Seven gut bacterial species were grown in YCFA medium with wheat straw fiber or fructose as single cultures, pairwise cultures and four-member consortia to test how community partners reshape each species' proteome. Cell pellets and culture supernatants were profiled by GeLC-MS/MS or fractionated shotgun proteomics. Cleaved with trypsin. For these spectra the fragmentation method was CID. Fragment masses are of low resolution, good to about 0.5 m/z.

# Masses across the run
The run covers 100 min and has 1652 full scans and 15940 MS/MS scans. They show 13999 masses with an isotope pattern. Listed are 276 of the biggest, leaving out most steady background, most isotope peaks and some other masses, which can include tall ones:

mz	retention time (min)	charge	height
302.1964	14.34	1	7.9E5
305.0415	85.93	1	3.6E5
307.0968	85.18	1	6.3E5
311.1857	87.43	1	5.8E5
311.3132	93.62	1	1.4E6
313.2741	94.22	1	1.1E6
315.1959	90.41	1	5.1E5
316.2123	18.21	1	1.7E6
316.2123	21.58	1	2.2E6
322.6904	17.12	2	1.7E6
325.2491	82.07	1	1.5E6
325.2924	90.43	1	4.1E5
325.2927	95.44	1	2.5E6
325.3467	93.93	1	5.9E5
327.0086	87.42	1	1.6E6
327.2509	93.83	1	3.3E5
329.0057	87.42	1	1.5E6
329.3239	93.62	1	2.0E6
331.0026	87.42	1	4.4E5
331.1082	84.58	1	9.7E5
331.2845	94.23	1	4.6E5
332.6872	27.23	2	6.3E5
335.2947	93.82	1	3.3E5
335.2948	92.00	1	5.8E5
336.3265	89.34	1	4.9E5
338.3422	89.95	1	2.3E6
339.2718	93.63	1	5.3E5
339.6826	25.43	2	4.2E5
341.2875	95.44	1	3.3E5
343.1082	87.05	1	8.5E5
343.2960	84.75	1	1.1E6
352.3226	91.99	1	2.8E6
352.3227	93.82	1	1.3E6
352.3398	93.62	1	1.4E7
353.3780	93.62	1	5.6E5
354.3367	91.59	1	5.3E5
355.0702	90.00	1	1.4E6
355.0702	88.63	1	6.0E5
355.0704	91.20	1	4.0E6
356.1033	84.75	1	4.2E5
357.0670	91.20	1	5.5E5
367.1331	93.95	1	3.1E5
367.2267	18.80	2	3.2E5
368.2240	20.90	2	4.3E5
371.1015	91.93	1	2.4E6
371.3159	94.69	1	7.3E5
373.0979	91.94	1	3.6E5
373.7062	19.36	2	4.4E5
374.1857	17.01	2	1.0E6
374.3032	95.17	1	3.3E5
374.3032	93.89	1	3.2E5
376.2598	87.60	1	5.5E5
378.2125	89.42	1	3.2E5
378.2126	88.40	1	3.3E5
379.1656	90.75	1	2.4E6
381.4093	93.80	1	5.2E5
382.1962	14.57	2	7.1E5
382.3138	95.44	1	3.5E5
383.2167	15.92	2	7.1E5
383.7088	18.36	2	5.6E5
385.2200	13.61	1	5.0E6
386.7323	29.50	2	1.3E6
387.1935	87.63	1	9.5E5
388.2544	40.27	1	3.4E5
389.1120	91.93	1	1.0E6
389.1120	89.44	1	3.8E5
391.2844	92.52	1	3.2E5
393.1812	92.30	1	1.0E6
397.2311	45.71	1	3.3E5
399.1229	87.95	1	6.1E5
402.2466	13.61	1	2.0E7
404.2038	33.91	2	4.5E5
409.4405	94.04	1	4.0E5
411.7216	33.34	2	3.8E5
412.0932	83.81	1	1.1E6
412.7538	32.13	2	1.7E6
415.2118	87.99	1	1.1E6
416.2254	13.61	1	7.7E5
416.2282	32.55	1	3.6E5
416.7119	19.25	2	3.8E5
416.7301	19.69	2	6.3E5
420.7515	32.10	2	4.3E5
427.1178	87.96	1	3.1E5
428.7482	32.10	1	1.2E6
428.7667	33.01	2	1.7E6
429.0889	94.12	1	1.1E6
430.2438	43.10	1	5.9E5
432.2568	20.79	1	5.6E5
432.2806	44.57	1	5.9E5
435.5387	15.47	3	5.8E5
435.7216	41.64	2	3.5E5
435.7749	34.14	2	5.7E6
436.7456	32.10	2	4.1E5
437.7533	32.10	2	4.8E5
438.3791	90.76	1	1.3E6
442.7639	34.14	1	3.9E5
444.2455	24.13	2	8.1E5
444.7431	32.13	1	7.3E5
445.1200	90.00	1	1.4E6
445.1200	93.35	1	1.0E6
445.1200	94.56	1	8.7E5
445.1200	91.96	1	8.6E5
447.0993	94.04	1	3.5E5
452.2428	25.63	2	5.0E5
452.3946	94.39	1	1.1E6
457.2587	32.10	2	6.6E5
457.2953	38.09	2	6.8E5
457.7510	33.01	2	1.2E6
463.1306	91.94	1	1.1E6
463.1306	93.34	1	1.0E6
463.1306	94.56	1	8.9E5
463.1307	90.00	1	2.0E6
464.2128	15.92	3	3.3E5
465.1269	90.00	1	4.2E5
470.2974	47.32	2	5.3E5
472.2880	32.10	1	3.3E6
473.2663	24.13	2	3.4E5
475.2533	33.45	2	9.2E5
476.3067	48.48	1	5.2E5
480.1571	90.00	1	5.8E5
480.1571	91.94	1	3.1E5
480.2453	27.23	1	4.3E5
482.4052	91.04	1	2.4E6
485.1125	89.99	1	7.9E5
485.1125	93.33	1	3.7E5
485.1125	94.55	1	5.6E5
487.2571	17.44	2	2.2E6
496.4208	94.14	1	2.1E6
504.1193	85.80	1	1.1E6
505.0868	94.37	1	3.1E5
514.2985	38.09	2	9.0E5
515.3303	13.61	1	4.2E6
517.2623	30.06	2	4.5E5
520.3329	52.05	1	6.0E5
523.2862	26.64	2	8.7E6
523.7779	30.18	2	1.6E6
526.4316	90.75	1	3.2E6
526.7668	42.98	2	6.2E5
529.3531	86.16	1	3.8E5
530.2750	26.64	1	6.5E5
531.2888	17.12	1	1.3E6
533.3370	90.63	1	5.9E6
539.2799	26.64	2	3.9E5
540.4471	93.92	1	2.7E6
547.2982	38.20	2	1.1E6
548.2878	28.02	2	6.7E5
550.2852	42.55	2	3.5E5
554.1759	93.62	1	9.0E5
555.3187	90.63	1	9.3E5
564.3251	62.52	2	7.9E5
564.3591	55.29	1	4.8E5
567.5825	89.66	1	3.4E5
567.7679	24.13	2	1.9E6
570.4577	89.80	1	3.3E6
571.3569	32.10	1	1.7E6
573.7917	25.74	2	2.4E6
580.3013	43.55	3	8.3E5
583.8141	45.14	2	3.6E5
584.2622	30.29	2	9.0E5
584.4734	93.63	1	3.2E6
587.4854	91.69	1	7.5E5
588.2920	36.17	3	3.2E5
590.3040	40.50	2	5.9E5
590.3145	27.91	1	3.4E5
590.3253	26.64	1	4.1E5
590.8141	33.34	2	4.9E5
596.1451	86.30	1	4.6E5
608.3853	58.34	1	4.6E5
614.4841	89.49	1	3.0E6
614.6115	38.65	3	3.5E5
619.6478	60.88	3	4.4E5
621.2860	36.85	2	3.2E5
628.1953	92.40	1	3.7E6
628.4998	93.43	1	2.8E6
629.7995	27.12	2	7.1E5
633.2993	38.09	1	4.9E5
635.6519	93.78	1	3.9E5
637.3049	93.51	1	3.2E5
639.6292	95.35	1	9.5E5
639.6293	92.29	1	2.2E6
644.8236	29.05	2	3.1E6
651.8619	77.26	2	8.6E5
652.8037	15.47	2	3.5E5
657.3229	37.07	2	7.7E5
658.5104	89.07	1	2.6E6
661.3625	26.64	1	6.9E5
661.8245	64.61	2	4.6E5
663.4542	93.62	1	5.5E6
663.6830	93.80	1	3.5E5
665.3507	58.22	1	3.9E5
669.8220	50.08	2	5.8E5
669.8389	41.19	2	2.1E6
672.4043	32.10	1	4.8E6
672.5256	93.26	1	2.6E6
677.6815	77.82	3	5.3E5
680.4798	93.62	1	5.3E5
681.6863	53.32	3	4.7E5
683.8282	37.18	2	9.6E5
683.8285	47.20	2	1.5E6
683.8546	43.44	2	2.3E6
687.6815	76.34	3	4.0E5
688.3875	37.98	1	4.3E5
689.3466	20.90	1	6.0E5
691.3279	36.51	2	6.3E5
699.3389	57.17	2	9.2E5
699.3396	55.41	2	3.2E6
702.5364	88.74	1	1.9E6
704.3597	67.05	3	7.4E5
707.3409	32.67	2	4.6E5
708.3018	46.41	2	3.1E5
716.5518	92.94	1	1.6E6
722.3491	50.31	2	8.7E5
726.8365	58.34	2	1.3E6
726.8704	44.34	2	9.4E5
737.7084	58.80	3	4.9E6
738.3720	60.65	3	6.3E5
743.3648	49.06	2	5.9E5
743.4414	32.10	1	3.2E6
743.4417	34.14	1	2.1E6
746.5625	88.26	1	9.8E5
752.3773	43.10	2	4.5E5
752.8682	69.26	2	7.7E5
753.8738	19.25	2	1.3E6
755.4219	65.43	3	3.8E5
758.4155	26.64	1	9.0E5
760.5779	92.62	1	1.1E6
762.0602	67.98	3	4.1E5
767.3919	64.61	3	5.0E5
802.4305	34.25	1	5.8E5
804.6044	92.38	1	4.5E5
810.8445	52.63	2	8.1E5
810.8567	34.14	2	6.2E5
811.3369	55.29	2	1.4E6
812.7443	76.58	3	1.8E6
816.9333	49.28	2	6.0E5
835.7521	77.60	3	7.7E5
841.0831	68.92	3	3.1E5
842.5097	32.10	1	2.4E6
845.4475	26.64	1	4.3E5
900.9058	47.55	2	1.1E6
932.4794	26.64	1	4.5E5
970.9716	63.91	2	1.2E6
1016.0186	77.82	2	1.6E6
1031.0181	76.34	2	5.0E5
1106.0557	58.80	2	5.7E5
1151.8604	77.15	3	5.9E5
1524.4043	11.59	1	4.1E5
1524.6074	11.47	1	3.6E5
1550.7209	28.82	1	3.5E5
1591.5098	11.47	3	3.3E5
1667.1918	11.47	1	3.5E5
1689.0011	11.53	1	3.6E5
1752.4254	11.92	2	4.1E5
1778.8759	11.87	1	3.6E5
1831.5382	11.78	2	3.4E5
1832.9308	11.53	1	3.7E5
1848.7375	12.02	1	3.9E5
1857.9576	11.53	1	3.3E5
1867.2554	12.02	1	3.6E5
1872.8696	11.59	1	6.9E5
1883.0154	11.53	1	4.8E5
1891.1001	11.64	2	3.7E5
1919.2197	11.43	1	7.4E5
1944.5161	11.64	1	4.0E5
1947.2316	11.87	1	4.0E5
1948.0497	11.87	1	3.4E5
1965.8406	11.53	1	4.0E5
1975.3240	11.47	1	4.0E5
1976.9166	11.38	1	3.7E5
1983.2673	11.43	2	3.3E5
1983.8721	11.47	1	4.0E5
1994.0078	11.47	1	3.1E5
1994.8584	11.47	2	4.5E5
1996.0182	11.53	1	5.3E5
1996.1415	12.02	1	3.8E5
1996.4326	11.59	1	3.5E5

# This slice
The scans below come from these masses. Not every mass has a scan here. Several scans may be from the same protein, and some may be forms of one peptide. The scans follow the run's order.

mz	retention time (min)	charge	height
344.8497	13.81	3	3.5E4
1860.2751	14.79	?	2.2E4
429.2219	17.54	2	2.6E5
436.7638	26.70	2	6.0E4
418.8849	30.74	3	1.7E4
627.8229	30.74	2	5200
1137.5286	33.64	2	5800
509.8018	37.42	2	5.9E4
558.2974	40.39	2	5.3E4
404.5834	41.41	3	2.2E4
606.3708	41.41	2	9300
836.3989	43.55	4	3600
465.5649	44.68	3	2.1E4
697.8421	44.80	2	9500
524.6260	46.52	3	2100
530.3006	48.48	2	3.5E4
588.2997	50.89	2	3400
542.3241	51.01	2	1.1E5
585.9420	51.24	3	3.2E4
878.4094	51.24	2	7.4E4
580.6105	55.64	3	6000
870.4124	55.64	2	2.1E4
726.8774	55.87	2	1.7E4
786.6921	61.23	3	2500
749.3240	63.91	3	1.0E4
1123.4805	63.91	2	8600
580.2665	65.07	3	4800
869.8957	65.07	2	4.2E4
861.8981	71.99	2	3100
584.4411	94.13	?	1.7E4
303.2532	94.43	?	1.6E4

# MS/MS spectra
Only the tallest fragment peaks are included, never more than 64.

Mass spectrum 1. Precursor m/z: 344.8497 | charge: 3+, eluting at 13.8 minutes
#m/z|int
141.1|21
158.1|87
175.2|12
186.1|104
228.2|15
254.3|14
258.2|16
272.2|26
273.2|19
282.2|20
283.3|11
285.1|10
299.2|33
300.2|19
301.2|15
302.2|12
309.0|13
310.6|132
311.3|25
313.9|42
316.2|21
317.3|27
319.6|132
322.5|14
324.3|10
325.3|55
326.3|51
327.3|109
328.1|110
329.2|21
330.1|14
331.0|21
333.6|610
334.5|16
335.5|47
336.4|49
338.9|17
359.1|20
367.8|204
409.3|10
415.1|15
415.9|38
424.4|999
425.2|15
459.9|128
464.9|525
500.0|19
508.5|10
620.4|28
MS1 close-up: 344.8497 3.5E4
Best match: NALNPNHPR (0.99)
From: Pyruvate:ferredoxin oxidoreductase (SAMN02745229_01393, A0A1M5XY24, Butyrivibrio fibrisolvens)
What each peak is:
ion	m/z
y2+	272.2
y5+	620.4
y5++	310.6
y6++	367.8
y7++	424.4
y8++	459.9
b2+	186.1
b3+	299.2
b3-NH3+	282.2
a2+ or y1-NH3+	158.1

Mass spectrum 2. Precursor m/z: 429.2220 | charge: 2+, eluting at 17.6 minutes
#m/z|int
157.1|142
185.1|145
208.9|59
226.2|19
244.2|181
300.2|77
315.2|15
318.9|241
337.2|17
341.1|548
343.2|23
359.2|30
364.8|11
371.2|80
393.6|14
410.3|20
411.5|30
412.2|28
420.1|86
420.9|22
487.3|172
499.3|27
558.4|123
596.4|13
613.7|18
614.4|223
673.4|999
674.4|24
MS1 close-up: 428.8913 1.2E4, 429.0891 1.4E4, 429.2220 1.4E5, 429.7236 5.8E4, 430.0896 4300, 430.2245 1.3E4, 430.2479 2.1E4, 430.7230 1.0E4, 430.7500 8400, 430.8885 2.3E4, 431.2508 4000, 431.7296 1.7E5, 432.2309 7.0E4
Best match: AIDAGADPK (0.99)
From: Pyruvate:ferredoxin oxidoreductase (SAMN02745229_01393, A0A1M5XY24, Butyrivibrio fibrisolvens)
What each peak is:
ion	m/z
y2+	244.2
y3+	359.2
y5+	487.3
y6+	558.4
y7+	673.4
b2+	185.1
b3+	300.2
b4+	371.2
b6+	499.3
b7+	614.4
y2-H2O+	226.2
b5-H2O+	410.3
a2+	157.1
a4+	343.2
prec-H2O++	420.1
y7+ iso1	674.4

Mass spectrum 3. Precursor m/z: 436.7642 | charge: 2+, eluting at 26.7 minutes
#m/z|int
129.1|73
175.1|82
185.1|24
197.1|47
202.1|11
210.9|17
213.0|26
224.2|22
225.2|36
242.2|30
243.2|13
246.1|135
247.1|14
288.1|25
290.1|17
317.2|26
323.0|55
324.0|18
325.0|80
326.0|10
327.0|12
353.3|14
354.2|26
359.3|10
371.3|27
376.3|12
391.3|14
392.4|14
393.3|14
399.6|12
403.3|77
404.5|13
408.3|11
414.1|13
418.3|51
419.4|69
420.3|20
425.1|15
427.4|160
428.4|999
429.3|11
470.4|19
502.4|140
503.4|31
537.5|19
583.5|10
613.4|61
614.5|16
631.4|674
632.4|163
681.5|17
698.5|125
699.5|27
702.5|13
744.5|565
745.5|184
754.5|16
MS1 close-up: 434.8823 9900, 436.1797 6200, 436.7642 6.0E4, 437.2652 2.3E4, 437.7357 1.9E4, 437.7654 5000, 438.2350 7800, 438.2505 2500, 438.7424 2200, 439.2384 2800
Best match: KIEVLDR (0.99)
From: Pyruvate:ferredoxin oxidoreductase (SAMN02745229_01393, A0A1M5XY24, Butyrivibrio fibrisolvens)
What each peak is:
ion	m/z
y1+	175.1
y3+	403.3
y4+	502.4
y5+	631.4
y6+	744.5
b2+	242.2
b3+	371.3
b6+	698.5
y5-H2O+	613.4
b2-H2O+	224.2
b2-NH3+	225.2
b3-NH3+	354.2
y3+ iso1	404.5
y4+ iso1	503.4
y5+ iso1	632.4
b6+ iso1	699.5
y6+ iso1	745.5

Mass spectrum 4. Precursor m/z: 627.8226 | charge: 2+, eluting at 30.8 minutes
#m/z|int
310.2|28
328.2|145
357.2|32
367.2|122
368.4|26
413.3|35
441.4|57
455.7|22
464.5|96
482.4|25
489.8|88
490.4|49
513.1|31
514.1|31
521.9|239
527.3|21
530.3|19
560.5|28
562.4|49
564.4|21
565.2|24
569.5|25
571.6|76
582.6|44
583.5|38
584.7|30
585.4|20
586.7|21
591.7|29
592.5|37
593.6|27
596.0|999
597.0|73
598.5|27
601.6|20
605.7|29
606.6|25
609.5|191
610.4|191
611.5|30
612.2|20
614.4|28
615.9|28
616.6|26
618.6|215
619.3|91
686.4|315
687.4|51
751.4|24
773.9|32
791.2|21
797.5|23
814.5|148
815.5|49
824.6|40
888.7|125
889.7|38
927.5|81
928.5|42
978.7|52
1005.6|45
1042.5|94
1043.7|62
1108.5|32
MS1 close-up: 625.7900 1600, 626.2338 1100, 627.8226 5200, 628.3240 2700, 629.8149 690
Best match: LVDLKGM[Oxidation]DGYK (0.99)
From: Pyruvate:ferredoxin oxidoreductase (SAMN02745229_01393, A0A1M5XY24, Butyrivibrio fibrisolvens)
What each peak is:
ion	m/z
y3+	367.2
y4+	482.4
y6+	686.4
y7+	814.5
y8+	927.5
y9+	1042.5
y9++	521.9
b3+	328.2
b4+	441.4
b5+	569.5
b8+	888.7
b10+	1108.5
y7-NH3+	797.5
b6-NH3+	609.5
a4+	413.3
prec-H2O++	618.6
y3+ iso1	368.4
y6+ iso1	687.4
y7+ iso1	815.5
b8+ iso1	889.7

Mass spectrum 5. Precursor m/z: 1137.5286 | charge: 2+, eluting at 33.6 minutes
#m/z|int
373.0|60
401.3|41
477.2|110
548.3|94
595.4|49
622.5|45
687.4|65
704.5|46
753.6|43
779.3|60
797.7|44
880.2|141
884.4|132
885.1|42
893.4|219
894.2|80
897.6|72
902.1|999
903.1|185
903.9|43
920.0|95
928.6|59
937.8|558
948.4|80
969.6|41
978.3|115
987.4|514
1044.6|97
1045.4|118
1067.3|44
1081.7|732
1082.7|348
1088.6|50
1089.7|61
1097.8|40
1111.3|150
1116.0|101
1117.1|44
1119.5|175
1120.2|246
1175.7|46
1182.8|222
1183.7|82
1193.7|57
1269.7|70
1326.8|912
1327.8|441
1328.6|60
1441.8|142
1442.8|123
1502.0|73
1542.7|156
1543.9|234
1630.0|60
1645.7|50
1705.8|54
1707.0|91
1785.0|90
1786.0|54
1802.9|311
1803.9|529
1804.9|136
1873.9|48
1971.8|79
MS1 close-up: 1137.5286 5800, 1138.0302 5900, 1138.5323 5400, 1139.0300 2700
Best match: VSDVAPYTDGSTPSGSSAYEKR (0.99)
From: Pyruvate:ferredoxin oxidoreductase (SAMN02745229_01393, A0A1M5XY24, Butyrivibrio fibrisolvens)
What each peak is:
ion	m/z
y4+	595.4
y6+	753.6
y8+	897.6
y10+	1081.7
y11+	1182.8
y12+	1269.7
y13+	1326.8
y14+	1441.8
y15+	1542.7
y16+	1705.8
y17+	1802.9
y17++	902.1
y18+	1873.9
y18++	937.8
y20++	1044.6
b4+	401.3
b9+	948.4
b12+	1193.7
b20+	1971.8
y17-H2O+	1785.0
y18-H2O++	928.6
y19-H2O++	978.3
b12-H2O+	1175.7
a7+	704.5
y19++ or b10-H2O+	987.4
y10+ iso1	1082.7
y11+ iso1	1183.7
y13+ iso1	1327.8
y14+ iso1	1442.8

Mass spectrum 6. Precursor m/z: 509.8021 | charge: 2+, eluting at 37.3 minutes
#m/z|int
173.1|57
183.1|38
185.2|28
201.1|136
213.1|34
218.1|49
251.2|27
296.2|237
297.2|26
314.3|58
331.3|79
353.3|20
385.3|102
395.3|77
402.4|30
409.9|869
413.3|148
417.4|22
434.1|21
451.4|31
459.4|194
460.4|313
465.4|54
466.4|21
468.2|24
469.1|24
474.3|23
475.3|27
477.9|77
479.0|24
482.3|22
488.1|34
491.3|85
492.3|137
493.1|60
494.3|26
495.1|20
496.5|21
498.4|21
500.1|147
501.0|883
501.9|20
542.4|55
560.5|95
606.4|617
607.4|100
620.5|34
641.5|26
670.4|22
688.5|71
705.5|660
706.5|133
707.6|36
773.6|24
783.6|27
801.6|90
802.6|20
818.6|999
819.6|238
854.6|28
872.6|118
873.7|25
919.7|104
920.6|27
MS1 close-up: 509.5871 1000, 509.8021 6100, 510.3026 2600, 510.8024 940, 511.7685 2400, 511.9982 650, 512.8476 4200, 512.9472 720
Best match: VTLVM[Oxidation]GALAK (0.99)
From: Pyruvate:ferredoxin oxidoreductase (SAMN02745229_01393, A0A1M5XY24, Butyrivibrio fibrisolvens)
What each peak is:
ion	m/z
y3+	331.3
y4+	402.4
y5+	459.4
y6+	606.4
y7+	705.5
y7++	353.3
y8+	818.6
y8++	409.9
y9+	919.7
y9++	460.4
b2+	201.1
b4+	413.3
b5+	560.5
b8+	801.6
b9+	872.6
b2-H2O+	183.1
b3-H2O+	296.2
b4-H2O+	395.3
b5-H2O+	542.4
b7-H2O+	670.4
b8-H2O+	783.6
b9-H2O+	854.6
a2+	173.1
a8+	773.6
y4-NH3+ or a4+	385.3
prec-H2O++	501.0
y6+ iso1	607.4
y7+ iso1	706.5
b8+ iso1	802.6
y8+ iso1	819.6
b9+ iso1	873.7
y9+ iso1	920.6

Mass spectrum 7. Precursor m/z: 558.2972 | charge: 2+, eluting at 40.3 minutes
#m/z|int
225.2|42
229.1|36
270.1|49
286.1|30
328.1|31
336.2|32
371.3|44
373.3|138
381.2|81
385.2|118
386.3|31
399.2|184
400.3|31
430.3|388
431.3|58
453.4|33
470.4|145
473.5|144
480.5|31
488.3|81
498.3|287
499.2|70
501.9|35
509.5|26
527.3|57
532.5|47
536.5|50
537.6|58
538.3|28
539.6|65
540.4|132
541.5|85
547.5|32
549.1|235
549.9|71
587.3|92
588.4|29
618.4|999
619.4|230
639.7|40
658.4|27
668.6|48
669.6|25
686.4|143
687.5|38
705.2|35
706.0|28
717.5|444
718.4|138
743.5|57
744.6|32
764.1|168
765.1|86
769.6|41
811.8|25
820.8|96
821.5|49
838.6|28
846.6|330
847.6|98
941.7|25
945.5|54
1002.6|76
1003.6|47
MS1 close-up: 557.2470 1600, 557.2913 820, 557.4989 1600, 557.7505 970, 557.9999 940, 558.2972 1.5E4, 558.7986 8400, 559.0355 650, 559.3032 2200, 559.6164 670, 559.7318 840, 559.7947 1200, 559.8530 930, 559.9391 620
Best match: IGVEVGMGPTR (0.99)
From: Pyruvate:ferredoxin oxidoreductase (SAMN02745229_01393, A0A1M5XY24, Butyrivibrio fibrisolvens)
What each peak is:
ion	m/z
y3+	373.3
y4+	430.3
y6+	618.4
y7+	717.5
y8+	846.6
y9+	945.5
y9++	473.5
y10+	1002.6
b4+	399.2
b5+	498.3
b7+	686.4
b8+	743.5
b4-H2O+	381.2
a4+	371.3
a5+	470.4
b4+ iso1	400.3
y4+ iso1	431.3
b5+ iso1	499.2
y6+ iso1	619.4
b7+ iso1	687.5
y7+ iso1	718.4
b8+ iso1	744.6
y8+ iso1	847.6
y10+ iso1	1003.6

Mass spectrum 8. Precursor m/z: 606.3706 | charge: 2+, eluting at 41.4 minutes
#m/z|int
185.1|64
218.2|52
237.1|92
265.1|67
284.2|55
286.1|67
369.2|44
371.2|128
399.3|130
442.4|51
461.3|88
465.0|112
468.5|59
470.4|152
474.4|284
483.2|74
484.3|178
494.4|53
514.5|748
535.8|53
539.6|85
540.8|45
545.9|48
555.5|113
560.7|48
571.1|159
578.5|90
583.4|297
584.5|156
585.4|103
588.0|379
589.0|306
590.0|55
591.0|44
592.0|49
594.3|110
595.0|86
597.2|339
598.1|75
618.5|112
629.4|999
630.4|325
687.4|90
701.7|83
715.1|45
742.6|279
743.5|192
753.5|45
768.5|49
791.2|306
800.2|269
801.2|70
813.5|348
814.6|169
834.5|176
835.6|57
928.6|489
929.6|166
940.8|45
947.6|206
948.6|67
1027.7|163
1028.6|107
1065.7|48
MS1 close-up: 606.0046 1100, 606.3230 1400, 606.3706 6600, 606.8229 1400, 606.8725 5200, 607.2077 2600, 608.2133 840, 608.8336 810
Best match: ALVDALPASVKK (0.99)
From: Pyruvate:ferredoxin oxidoreductase (SAMN02745229_01393, A0A1M5XY24, Butyrivibrio fibrisolvens)
What each peak is:
ion	m/z
y4+	461.3
y6+	629.4
y7+	742.6
y8+	813.5
y9+	928.6
y9++	465.0
y10+	1027.7
y10++	514.5
y11++	571.1
b2+	185.1
b3+	284.2
b4+	399.3
b5+	470.4
b6+	583.4
b11+	1065.7
a4+	371.2
a5+	442.4
prec-H2O++	597.2
y6+ iso1	630.4
y8+ iso1	814.6
y9+ iso1	929.6
y10+ iso1	1028.6

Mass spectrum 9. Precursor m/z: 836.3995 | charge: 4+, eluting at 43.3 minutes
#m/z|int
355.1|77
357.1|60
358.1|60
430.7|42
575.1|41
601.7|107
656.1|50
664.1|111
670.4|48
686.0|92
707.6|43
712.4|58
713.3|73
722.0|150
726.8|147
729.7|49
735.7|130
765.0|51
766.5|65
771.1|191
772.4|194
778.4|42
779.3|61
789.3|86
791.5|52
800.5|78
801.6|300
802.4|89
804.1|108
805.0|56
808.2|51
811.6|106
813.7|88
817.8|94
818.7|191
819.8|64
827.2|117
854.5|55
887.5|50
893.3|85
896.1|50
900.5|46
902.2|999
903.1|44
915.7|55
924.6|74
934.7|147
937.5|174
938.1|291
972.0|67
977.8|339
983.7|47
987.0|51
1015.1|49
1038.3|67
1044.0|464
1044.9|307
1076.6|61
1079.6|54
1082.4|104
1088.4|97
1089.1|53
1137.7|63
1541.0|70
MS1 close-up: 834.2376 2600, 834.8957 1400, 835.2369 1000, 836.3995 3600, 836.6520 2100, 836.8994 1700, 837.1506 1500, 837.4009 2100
Best match: VNAQEGNN[Deamidated]LKVSDVAPYTDGSTPSGSSAYEKR (0.15) / VN[Deamidated]AQEGNNLKVSDVAPYTDGSTPSGSSAYEKR (0.10) / VNAQEGN[Deamidated]NLKVSDVAPYTDGSTPSGSSAYEKR (0.05) / VNAQ[Deamidated]EGNNLKVSDVAPYTDGSTPSGSSAYEKR (0.05)
The fragments leave the site open.
From: Pyruvate:ferredoxin oxidoreductase (SAMN02745229_01393, A0A1M5XY24, Butyrivibrio fibrisolvens), if the peptide is right
What each peak is (best match):
ion	m/z
y13++	664.1
y17++	902.2
y17+++	601.7
y18++	937.5
y19++	987.0
y21++	1088.4
y22++	1137.7
y23+++	801.6
y27+++	934.7
y28+++	977.8
y30+++	1044.0
b7+	713.3
b13++	686.0
b14++	735.7
b15++	771.1

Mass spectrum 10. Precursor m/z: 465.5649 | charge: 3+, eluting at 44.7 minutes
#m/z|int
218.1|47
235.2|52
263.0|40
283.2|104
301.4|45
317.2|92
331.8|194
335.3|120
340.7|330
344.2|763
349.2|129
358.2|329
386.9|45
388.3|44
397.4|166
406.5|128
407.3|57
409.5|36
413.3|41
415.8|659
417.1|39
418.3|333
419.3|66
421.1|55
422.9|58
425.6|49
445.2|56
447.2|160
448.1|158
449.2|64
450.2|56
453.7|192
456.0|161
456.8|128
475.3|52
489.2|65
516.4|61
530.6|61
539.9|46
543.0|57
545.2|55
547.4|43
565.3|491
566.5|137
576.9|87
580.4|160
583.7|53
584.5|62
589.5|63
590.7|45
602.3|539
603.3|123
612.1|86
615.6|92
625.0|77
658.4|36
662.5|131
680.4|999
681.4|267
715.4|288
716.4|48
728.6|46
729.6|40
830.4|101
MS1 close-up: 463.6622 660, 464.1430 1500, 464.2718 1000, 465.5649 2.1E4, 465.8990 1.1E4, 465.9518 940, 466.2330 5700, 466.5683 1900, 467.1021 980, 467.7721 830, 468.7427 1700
Best match: DGKDEGLDFTVAK (0.99)
From: Pyruvate:ferredoxin oxidoreductase (SAMN02745229_01393, A0A1M5XY24, Butyrivibrio fibrisolvens)
What each peak is:
ion	m/z
y2+	218.1
y3+	317.2
y4+	418.3
y5+	565.3
y6+	680.4
y6++	340.7
y7++	397.4
y11++	612.1
b5+	545.2
b6+	602.3
b7+	715.4
b7++	358.2
b8+	830.4
b8++	415.8
b9++	489.2
b12++	625.0
y5-H2O+	547.4
y6-H2O++	331.8
b7-H2O++	349.2
b11-H2O++	580.4
y5++ or b3-H2O+	283.2
y4+ iso1	419.3
y5+ iso1	566.5
b6+ iso1	603.3
y6+ iso1	681.4
b7+ iso1	716.4

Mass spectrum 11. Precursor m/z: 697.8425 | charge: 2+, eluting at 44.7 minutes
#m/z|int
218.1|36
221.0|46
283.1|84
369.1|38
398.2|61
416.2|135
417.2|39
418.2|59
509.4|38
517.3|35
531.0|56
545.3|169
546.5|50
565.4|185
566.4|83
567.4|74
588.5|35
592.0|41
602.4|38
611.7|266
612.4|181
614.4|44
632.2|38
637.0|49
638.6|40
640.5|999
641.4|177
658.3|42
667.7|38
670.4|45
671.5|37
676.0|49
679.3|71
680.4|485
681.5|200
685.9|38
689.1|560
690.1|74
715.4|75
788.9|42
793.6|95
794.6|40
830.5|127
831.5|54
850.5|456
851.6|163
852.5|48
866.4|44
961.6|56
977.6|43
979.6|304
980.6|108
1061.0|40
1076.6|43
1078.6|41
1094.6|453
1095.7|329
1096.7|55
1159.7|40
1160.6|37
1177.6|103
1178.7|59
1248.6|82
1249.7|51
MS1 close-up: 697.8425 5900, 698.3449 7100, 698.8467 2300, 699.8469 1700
The same neutral mass as scan 10, at another charge and at about the same time. Shared peaks include that scan's b6+, b7+, b8+, y2+, y4+, y5+, y6+ and y11++.
Best match: DGKDEGLDFTVAK (0.99)
From: Pyruvate:ferredoxin oxidoreductase (SAMN02745229_01393, A0A1M5XY24, Butyrivibrio fibrisolvens)
What each peak is:
ion	m/z
y2+	218.1
y4+	418.2
y5+	565.4
y6+	680.4
y7+	793.6
y8+	850.5
y9+	979.6
y10+	1094.6
y11++	611.7
y12++	640.5
b4+	416.2
b5+	545.3
b6+	602.4
b7+	715.4
b8+	830.5
b10+	1078.6
b11+	1177.6
b12+	1248.6
y9-H2O+	961.6
y10-H2O+	1076.6
b3-H2O+	283.1
b4-H2O+	398.2
b11-H2O+	1159.7
a5+	517.3
prec-H2O++	689.1
b4+ iso1	417.2
b5+ iso1	546.5
y5+ iso1	566.4
y6+ iso1	681.5
y7+ iso1	794.6
b8+ iso1	831.5
y8+ iso1	851.6
y9+ iso1	980.6
y10+ iso1	1095.7
b11+ iso1	1178.7
b12+ iso1	1249.7

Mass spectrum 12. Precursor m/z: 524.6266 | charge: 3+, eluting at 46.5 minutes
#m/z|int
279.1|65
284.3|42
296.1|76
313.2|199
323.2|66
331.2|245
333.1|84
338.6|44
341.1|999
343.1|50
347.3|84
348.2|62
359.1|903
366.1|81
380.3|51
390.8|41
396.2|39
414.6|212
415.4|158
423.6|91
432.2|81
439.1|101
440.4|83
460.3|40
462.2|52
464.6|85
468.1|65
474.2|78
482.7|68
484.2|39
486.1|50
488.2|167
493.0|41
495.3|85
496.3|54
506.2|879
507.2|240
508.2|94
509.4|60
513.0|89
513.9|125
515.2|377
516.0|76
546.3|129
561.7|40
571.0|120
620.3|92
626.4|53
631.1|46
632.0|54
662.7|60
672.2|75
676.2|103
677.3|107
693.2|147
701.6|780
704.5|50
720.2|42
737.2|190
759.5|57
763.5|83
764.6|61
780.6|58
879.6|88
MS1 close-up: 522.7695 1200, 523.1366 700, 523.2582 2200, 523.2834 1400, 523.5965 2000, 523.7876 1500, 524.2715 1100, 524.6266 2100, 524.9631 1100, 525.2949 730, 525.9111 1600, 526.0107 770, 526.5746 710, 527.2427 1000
Best match: VAGERLPGVFNVSAR (0.99)
From: Pyruvate:ferredoxin oxidoreductase (SAMN02745229_01393, A0A1M5XY24, Butyrivibrio fibrisolvens)
What each peak is:
ion	m/z
y3+	333.1
y4+	432.2
y5+	546.3
y6+	693.2
y6++	347.3
y13++	701.6
y14++	737.2
b5+	513.0
b6+	626.4
b8++	390.8
b9+	879.6
b9++	440.4
b10++	513.9
b11++	571.0
b12++	620.3
y6-NH3+	676.2

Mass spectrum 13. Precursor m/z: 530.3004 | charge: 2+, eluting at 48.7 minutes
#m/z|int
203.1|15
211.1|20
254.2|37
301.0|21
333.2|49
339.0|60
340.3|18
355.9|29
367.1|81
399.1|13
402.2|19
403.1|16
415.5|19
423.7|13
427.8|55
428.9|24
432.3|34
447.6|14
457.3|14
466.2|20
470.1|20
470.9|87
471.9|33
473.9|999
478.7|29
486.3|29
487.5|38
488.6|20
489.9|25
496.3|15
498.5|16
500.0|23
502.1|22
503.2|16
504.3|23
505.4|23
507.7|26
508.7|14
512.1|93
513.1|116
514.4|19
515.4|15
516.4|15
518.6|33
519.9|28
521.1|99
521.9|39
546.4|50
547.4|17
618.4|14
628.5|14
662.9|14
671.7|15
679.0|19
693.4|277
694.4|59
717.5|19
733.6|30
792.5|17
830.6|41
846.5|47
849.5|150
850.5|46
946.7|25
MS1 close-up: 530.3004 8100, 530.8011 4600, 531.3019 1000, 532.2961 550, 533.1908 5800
Relative to scan 12, the neutral mass is about 512.27 Da lighter. Shared peaks include that scan's y3+, y4+, y5+ and y6+.
Best match: LPGVFNVSAR (0.99)
From: Pyruvate:ferredoxin oxidoreductase (SAMN02745229_01393, A0A1M5XY24, Butyrivibrio fibrisolvens)
What each peak is:
ion	m/z
y3+	333.2
y4+	432.3
y5+	546.4
y6+	693.4
y8+	849.5
y9++	473.9
b2+	211.1
prec-H2O++	521.1
y5+ iso1	547.4
y6+ iso1	694.4
y8+ iso1	850.5

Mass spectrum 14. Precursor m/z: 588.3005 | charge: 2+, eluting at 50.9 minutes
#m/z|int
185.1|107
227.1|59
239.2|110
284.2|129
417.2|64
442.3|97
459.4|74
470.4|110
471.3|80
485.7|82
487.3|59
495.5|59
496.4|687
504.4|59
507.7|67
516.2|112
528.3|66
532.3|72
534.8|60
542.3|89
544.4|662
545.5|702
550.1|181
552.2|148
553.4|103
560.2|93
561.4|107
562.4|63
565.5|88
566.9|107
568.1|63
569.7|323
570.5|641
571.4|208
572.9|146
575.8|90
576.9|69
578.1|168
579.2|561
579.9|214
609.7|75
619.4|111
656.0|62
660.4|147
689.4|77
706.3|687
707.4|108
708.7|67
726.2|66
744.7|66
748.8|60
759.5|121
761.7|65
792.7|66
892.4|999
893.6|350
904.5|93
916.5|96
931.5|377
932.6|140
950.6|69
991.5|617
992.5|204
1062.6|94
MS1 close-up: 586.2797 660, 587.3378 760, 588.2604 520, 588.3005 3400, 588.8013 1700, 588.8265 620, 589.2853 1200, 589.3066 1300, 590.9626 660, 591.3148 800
Best match: IAVWSDEDLK (0.99)
From: Pyruvate:ferredoxin oxidoreductase (SAMN02745229_01393, A0A1M5XY24, Butyrivibrio fibrisolvens)
What each peak is:
ion	m/z
y4+	504.4
y5+	619.4
y6+	706.3
y7+	892.4
y8+	991.5
y8++	496.4
y9+	1062.6
b2+	185.1
b3+	284.2
b4+	470.4
b8+	916.5
y6-NH3+	689.4
a4+	442.3
prec-H2O++	579.2
y6+ iso1	707.4
y7+ iso1	893.6
y8+ iso1	992.5

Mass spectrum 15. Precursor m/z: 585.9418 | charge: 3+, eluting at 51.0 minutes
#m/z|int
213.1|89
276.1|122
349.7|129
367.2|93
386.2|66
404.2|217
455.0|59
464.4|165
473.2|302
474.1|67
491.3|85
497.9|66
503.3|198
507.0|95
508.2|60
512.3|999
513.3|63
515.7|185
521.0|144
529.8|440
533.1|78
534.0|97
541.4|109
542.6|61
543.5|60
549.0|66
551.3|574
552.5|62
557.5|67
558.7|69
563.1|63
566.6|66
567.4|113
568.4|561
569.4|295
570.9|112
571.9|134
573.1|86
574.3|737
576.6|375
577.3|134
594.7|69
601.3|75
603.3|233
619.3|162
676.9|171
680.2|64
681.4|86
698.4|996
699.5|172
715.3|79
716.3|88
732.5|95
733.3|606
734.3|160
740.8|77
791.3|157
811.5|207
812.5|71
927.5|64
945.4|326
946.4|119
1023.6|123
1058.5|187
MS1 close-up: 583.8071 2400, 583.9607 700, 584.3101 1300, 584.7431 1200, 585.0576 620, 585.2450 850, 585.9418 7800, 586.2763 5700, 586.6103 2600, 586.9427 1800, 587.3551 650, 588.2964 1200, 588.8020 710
Best match: QM[Oxidation]GSAQNPDIFFQTR (0.99)
From: Pyruvate:ferredoxin oxidoreductase (SAMN02745229_01393, A0A1M5XY24, Butyrivibrio fibrisolvens)
What each peak is:
ion	m/z
y3+	404.2
y4+	551.3
y5+	698.4
y5++	349.7
y6+	811.5
y8+	1023.6
y8++	512.3
b5+	491.3
b6+	619.3
b7+	733.3
b7++	367.2
b9+	945.4
b10+	1058.5
b10++	529.8
b11++	603.3
b12++	676.9
b14++	791.3
y3-H2O+	386.2
y5-NH3+	681.4
y8-H2O++	503.3
b6-H2O+	601.3
b7-H2O+	715.3
b7-NH3+	716.3
b10-H2O++	521.0
b2+ or y2+	276.1
b9++ or b5-H2O+	473.2
y5+ iso1	699.5
b7+ iso1	734.3
y6+ iso1	812.5
b9+ iso1	946.4

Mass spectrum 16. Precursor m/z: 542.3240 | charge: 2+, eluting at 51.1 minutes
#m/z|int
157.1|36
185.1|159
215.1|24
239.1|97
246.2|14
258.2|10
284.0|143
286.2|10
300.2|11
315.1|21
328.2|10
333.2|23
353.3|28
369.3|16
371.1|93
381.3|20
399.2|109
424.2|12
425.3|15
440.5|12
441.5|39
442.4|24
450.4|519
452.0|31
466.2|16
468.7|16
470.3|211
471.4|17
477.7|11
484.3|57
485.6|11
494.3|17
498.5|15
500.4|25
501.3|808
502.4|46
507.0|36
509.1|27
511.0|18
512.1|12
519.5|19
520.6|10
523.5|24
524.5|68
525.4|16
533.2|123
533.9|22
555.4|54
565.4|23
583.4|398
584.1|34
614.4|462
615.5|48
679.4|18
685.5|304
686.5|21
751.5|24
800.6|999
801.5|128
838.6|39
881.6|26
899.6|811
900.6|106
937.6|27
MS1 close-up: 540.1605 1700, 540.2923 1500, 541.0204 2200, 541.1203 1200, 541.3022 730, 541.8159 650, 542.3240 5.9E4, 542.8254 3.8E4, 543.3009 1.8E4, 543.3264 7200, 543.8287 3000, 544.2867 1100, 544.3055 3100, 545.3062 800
Against scan 8, the neutral mass is about 128.09 Da lighter. Shared peaks include that scan's b2+, b3+, b4+, b5+ and b6+. Shifted by that mass: that scan's b11+ to 937.6 (b10+ here), y4+ to 333.2 (y3+ here), y6+ to 501.3 (y5+ here), y7+ to 614.4 (y6+ here), y8+ to 685.5 (y7+ here).
Best match: ALVDALPASVK (0.99)
From: Pyruvate:ferredoxin oxidoreductase (SAMN02745229_01393, A0A1M5XY24, Butyrivibrio fibrisolvens)
What each peak is:
ion	m/z
y2+	246.2
y3+	333.2
y5+	501.3
y6+	614.4
y7+	685.5
y8+	800.6
y9+	899.6
y9++	450.4
y10++	507.0
b2+	185.1
b3+	284.0
b4+	399.2
b5+	470.3
b6+	583.4
b8+	751.5
b9+	838.6
b10+	937.6
y5-NH3+	484.3
y9-H2O+	881.6
b4-H2O+	381.3
b6-H2O+	565.4
a2+	157.1
a6+	555.4
prec-H2O++	533.2
b5+ iso1	471.4
y5+ iso1	502.4
y6+ iso1	615.5
y7+ iso1	686.5
y8+ iso1	801.5
y9+ iso1	900.6

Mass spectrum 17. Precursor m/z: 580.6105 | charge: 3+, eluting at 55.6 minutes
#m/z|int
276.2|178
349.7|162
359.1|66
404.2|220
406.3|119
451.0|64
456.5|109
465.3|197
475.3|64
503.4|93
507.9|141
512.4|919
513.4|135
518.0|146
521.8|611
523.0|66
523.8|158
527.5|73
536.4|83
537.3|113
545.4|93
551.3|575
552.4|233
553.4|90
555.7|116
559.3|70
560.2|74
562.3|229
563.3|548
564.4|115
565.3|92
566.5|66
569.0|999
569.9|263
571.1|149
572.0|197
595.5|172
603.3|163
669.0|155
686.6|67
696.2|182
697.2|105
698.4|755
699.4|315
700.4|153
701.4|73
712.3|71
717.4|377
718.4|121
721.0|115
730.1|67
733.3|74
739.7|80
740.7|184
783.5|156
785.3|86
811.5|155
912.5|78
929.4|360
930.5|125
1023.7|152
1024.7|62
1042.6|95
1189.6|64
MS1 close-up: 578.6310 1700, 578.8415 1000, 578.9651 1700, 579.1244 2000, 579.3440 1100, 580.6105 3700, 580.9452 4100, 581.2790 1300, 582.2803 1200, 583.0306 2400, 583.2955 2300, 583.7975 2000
Relative to scan 15, this peptide measures about 15.99 Da lighter. The peaks in common include that scan's y4+, y5+, y5++, y6+ and y8++. Shifted by that mass, divided by the ion's charge: scan 15's b5+ to 475.3, b6+ to 603.3, b7+ to 717.4, b7++ to 359.1, b9+ to 929.4.
Best match: QMGSAQNPDIFFQTR (0.99)
From: Pyruvate:ferredoxin oxidoreductase (SAMN02745229_01393, A0A1M5XY24, Butyrivibrio fibrisolvens)
What each peak is:
ion	m/z
y2+	276.2
y4+	551.3
y5+	698.4
y5++	349.7
y6+	811.5
y6++	406.3
y8++	512.4
y9++	569.0
y12++	712.3
b5+	475.3
b6+	603.3
b7+	717.4
b7++	359.1
b9+	929.4
b9++	465.3
b10+	1042.6
b10++	521.8
b11+	1189.6
b11++	595.5
b14++	783.5
y8-H2O++	503.4
y9-H2O++	560.2
b9-NH3+	912.5
b4+ or y3+	404.2
y11++ or b12++	669.0
y4+ iso1	552.4
y5+ iso1	699.4
b7+ iso1	718.4
b9+ iso1	930.5

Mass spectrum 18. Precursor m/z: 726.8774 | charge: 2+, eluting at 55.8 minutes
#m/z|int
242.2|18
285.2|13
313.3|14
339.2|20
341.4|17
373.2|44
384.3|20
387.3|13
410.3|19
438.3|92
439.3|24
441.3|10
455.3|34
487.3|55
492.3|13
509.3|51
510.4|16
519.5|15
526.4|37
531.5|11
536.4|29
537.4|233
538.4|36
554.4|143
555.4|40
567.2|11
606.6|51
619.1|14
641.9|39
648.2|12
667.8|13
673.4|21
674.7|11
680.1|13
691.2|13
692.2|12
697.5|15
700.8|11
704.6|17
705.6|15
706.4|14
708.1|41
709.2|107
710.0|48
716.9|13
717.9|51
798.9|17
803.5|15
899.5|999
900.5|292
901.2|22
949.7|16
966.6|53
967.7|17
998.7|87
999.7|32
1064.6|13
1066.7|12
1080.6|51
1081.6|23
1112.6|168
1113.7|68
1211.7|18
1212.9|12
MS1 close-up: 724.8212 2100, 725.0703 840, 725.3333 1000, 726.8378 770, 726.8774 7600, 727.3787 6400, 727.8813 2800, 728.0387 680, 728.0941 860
Best match: GIAVNVPEWNPEK (0.99)
From: Pyruvate:ferredoxin oxidoreductase (SAMN02745229_01393, A0A1M5XY24, Butyrivibrio fibrisolvens)
What each peak is:
ion	m/z
y3+	373.2
y4+	487.3
y5+	673.4
y7+	899.5
y8+	998.7
y9+	1112.6
y10++	606.6
y11++	641.9
b5+	455.3
b6+	554.4
b9+	966.6
b10+	1080.6
b5-NH3+	438.3
b6-H2O+	536.4
b6-NH3+	537.4
a6+	526.4
prec-H2O++	717.9
b5-NH3+ iso1	439.3
b6-NH3+ iso1	538.4
b6+ iso1	555.4
y7+ iso1	900.5
b9+ iso1	967.7
y8+ iso1	999.7
b10+ iso1	1081.6
y9+ iso1	1113.7

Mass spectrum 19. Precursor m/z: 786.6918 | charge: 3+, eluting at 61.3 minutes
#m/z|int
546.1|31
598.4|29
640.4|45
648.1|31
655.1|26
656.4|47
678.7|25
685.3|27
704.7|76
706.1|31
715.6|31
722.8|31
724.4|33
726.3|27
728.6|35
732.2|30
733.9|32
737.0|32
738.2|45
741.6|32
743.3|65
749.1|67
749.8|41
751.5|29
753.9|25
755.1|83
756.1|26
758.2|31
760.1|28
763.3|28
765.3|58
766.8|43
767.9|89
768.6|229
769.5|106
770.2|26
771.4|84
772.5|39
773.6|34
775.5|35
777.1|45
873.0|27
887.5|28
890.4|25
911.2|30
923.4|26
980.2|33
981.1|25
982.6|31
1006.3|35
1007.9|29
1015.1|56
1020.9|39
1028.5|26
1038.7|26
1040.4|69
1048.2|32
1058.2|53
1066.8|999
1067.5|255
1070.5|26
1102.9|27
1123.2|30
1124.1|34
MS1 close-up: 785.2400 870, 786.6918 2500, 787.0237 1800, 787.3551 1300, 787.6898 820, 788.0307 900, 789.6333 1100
Best match: IIGDNTDMYAQAYFDYDSKK (0.90)
From: Pyruvate:ferredoxin oxidoreductase (SAMN02745229_01393, A0A1M5XY24, Butyrivibrio fibrisolvens)
What each peak is:
ion	m/z
y5+	640.4
y6+	755.1
y18++	1066.8
y6+ iso1	756.1

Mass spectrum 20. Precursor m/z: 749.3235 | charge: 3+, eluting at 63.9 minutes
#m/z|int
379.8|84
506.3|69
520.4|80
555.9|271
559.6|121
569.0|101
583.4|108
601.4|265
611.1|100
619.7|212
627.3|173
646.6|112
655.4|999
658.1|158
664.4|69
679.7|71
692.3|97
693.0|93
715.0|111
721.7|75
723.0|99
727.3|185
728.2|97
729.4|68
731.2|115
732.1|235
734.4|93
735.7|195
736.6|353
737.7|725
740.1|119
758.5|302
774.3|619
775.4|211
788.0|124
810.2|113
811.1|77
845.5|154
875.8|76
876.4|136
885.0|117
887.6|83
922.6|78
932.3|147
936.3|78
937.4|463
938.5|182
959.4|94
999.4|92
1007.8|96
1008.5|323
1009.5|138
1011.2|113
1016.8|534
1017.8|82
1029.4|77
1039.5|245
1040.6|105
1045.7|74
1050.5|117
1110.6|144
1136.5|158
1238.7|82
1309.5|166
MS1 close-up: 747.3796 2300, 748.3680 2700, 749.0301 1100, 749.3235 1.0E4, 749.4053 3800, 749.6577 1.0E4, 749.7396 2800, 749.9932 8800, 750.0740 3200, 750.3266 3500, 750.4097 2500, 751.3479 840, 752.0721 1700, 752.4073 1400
Best match: IIGDNTDM[Oxidation]YAQAYFDYDSK (0.90)
From: Pyruvate:ferredoxin oxidoreductase (SAMN02745229_01393, A0A1M5XY24, Butyrivibrio fibrisolvens)
What each peak is:
ion	m/z
y5+	627.3
y6+	774.3
y7+	937.4
y8+	1008.5
y9+	1136.5
y9++	569.0
b7+	729.4
b8+	876.4
b9+	1039.5
b9++	520.4
b10+	1110.6
b10++	555.9
b11+	1238.7
b11++	619.7
b12+	1309.5
b12++	655.4
b13++	736.6
b18++	1050.5
y6+ iso1	775.4
y7+ iso1	938.5
y8+ iso1	1009.5
b9+ iso1	1040.6

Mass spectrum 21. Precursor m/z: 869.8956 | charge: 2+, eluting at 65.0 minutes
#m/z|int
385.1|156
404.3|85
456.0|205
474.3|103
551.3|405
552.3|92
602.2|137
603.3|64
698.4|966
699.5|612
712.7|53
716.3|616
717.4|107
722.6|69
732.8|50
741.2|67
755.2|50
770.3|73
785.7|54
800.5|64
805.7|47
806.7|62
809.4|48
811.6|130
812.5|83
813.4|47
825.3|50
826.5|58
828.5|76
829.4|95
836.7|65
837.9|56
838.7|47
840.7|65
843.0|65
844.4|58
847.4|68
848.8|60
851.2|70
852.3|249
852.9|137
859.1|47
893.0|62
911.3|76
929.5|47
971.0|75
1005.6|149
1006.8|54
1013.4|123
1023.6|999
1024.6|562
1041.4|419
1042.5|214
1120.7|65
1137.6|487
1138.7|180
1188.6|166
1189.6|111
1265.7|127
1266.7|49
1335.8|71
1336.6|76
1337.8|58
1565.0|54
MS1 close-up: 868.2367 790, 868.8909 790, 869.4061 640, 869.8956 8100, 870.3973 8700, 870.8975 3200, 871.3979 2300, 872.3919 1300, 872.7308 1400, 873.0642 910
Relative to scan 15, the neutral mass is about 17.03 Da lighter. Shared peaks include scan 15's y3+, y4+, y5+, y6+ and y8+. Moved by the same mass: scan 15's b5+ to 474.3, b6+ to 602.2, b7+ to 716.3, b10+ to 1041.4.
Best match: [Gln->pyro-Glu]-QM[Oxidation]GSAQNPDIFFQTR (0.99)
From: Pyruvate:ferredoxin oxidoreductase (SAMN02745229_01393, A0A1M5XY24, Butyrivibrio fibrisolvens)
What each peak is:
ion	m/z
y3+	404.3
y4+	551.3
y5+	698.4
y6+	811.6
y8+	1023.6
y9+	1137.6
y10+	1265.7
y11+	1336.6
b5+	474.3
b6+	602.2
b7+	716.3
b10+	1041.4
b11+	1188.6
y8-H2O+	1005.6
b4-H2O+	385.1
b9-NH3+	911.3
a10+	1013.4
y4+ iso1	552.3
b6+ iso1	603.3
b7+ iso1	717.4
y6+ iso1	812.5
y8-H2O+ iso1	1006.8
y8+ iso1	1024.6
b10+ iso1	1042.5
y9+ iso1	1138.7
b11+ iso1	1189.6
y10+ iso1	1266.7
y11+ iso1	1337.8

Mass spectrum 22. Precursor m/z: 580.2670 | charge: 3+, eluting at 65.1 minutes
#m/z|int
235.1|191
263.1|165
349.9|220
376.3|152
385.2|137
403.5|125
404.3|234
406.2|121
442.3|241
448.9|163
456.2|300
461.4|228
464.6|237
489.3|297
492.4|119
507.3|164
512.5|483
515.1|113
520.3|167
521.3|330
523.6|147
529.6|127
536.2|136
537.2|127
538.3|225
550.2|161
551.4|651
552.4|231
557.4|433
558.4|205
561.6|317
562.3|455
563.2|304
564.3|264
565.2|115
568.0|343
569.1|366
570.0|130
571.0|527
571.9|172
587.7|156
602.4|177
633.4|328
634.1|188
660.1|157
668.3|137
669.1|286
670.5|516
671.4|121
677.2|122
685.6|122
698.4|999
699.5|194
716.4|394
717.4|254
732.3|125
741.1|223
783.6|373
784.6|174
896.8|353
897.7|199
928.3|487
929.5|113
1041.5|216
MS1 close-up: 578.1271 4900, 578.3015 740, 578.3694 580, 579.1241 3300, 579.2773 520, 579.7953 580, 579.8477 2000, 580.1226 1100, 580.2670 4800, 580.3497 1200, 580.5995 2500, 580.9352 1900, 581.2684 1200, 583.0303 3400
The same neutral mass as scan 21, in a different charge state and at about the same time. Recurring here: scan 21's b6+, b7+, b10+, y3+, y4+ and y5+.
Best match: [Gln->pyro-Glu]-QM[Oxidation]GSAQNPDIFFQTR (0.99)
From: Pyruvate:ferredoxin oxidoreductase (SAMN02745229_01393, A0A1M5XY24, Butyrivibrio fibrisolvens)
What each peak is:
ion	m/z
y3+	404.3
y4+	551.4
y5+	698.4
y8++	512.5
y9++	569.1
y10++	633.4
y11++	669.1
y13++	741.1
b6+	602.4
b7+	716.4
b9+	928.3
b10+	1041.5
b10++	521.3
b12++	668.3
b4-H2O+	385.2
y5++ or b7-H2O++	349.9
y4+ iso1	552.4
y5+ iso1	699.5

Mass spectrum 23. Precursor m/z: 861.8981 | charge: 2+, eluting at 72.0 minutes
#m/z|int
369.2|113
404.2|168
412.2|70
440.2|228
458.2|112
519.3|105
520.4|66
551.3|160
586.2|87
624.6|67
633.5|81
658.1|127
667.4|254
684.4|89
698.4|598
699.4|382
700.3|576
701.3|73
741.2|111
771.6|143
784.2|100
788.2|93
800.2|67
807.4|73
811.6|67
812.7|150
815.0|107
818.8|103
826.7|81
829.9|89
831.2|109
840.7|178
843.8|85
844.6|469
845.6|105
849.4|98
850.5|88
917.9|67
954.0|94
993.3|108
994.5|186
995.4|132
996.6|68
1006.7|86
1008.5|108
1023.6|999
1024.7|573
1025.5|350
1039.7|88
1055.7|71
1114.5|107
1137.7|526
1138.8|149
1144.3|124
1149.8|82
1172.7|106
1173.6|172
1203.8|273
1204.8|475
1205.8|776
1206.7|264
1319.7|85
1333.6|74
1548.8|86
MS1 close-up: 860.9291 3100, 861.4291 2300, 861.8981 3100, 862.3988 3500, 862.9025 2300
Against scan 21, the neutral mass is about 15.99 Da lighter. Recurring here: scan 21's y3+, y4+, y5+, y6+, y8+ and y9+. Shifted by that mass: that scan's b5+ to 458.2, b6+ to 586.2, b7+ to 700.3, b11+ to 1172.7.
Best match: [Gln->pyro-Glu]-QMGSAQNPDIFFQTR (0.99)
From: Pyruvate:ferredoxin oxidoreductase (SAMN02745229_01393, A0A1M5XY24, Butyrivibrio fibrisolvens)
What each peak is:
ion	m/z
y3+	404.2
y4+	551.3
y5+	698.4
y6+	811.6
y8+	1023.6
y9+	1137.7
y10++	633.5
y13++	741.2
b5+	458.2
b6+	586.2
b7+	700.3
b11+	1172.7
b14+	1548.8
y10-H2O++	624.6
b4-H2O+	369.2
b5-H2O+	440.2
b10-NH3+	1008.5
y11-NH3+ or b12+	1319.7
b7+ iso1	701.3
y8+ iso1	1024.7
y9+ iso1	1138.8

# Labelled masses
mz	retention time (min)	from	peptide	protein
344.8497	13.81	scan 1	NALNPNHPR	Pyruvate:ferredoxin oxidoreductase (A0A1M5XY24)
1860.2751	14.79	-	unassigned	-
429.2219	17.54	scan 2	AIDAGADPK	Pyruvate:ferredoxin oxidoreductase (A0A1M5XY24)
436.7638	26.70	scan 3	KIEVLDR	Pyruvate:ferredoxin oxidoreductase (A0A1M5XY24)
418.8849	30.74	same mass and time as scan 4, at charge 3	LVDLKGM[Oxidation]DGYK	Pyruvate:ferredoxin oxidoreductase (A0A1M5XY24)
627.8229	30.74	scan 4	LVDLKGM[Oxidation]DGYK	Pyruvate:ferredoxin oxidoreductase (A0A1M5XY24)
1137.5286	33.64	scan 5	VSDVAPYTDGSTPSGSSAYEKR	Pyruvate:ferredoxin oxidoreductase (A0A1M5XY24)
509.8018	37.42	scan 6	VTLVM[Oxidation]GALAK	Pyruvate:ferredoxin oxidoreductase (A0A1M5XY24)
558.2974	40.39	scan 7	IGVEVGMGPTR	Pyruvate:ferredoxin oxidoreductase (A0A1M5XY24)
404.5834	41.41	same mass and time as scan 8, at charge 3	ALVDALPASVKK	Pyruvate:ferredoxin oxidoreductase (A0A1M5XY24)
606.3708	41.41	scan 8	ALVDALPASVKK	Pyruvate:ferredoxin oxidoreductase (A0A1M5XY24)
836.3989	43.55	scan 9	VNAQEGNN[Deamidated]LKVSDVAPYTDGSTPSGSSAYEKR (only a guess)	Pyruvate:ferredoxin oxidoreductase (A0A1M5XY24), if the peptide is right
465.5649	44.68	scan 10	DGKDEGLDFTVAK	Pyruvate:ferredoxin oxidoreductase (A0A1M5XY24)
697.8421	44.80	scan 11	DGKDEGLDFTVAK	Pyruvate:ferredoxin oxidoreductase (A0A1M5XY24)
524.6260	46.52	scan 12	VAGERLPGVFNVSAR	Pyruvate:ferredoxin oxidoreductase (A0A1M5XY24)
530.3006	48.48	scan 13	LPGVFNVSAR	Pyruvate:ferredoxin oxidoreductase (A0A1M5XY24)
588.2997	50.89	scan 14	IAVWSDEDLK	Pyruvate:ferredoxin oxidoreductase (A0A1M5XY24)
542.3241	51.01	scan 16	ALVDALPASVK	Pyruvate:ferredoxin oxidoreductase (A0A1M5XY24)
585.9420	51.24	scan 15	QM[Oxidation]GSAQNPDIFFQTR	Pyruvate:ferredoxin oxidoreductase (A0A1M5XY24)
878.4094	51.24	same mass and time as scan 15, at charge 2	QM[Oxidation]GSAQNPDIFFQTR	Pyruvate:ferredoxin oxidoreductase (A0A1M5XY24)
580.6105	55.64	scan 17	QMGSAQNPDIFFQTR	Pyruvate:ferredoxin oxidoreductase (A0A1M5XY24)
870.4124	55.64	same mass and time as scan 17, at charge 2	QMGSAQNPDIFFQTR	Pyruvate:ferredoxin oxidoreductase (A0A1M5XY24)
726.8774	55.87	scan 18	GIAVNVPEWNPEK	Pyruvate:ferredoxin oxidoreductase (A0A1M5XY24)
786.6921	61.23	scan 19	IIGDNTDMYAQAYFDYDSKK	Pyruvate:ferredoxin oxidoreductase (A0A1M5XY24)
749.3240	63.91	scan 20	IIGDNTDM[Oxidation]YAQAYFDYDSK	Pyruvate:ferredoxin oxidoreductase (A0A1M5XY24)
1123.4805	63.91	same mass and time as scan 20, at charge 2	IIGDNTDM[Oxidation]YAQAYFDYDSK	Pyruvate:ferredoxin oxidoreductase (A0A1M5XY24)
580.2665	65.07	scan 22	[Gln->pyro-Glu]-QM[Oxidation]GSAQNPDIFFQTR	Pyruvate:ferredoxin oxidoreductase (A0A1M5XY24)
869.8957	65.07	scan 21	[Gln->pyro-Glu]-QM[Oxidation]GSAQNPDIFFQTR	Pyruvate:ferredoxin oxidoreductase (A0A1M5XY24)
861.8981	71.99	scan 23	[Gln->pyro-Glu]-QMGSAQNPDIFFQTR	Pyruvate:ferredoxin oxidoreductase (A0A1M5XY24)
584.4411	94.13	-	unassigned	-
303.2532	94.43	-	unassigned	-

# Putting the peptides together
- Scans 1, 2, 3, 4, 5, 6, 7, 8, 10, 11, 12, 13, 14, 15, 16, 17, 18, 19, 20, 21, 22 and 23: 17 peptides of Pyruvate:ferredoxin oxidoreductase (SAMN02745229_01393, A0A1M5XY24, Butyrivibrio fibrisolvens). These scans cover residues 100-114, 183-192, 206-229, 312-329, 436-455, 544-554, 601-609, 622-634, 661-695, 730-740 and 768-777 of its 1177 residues. Scan 9 may belong here too.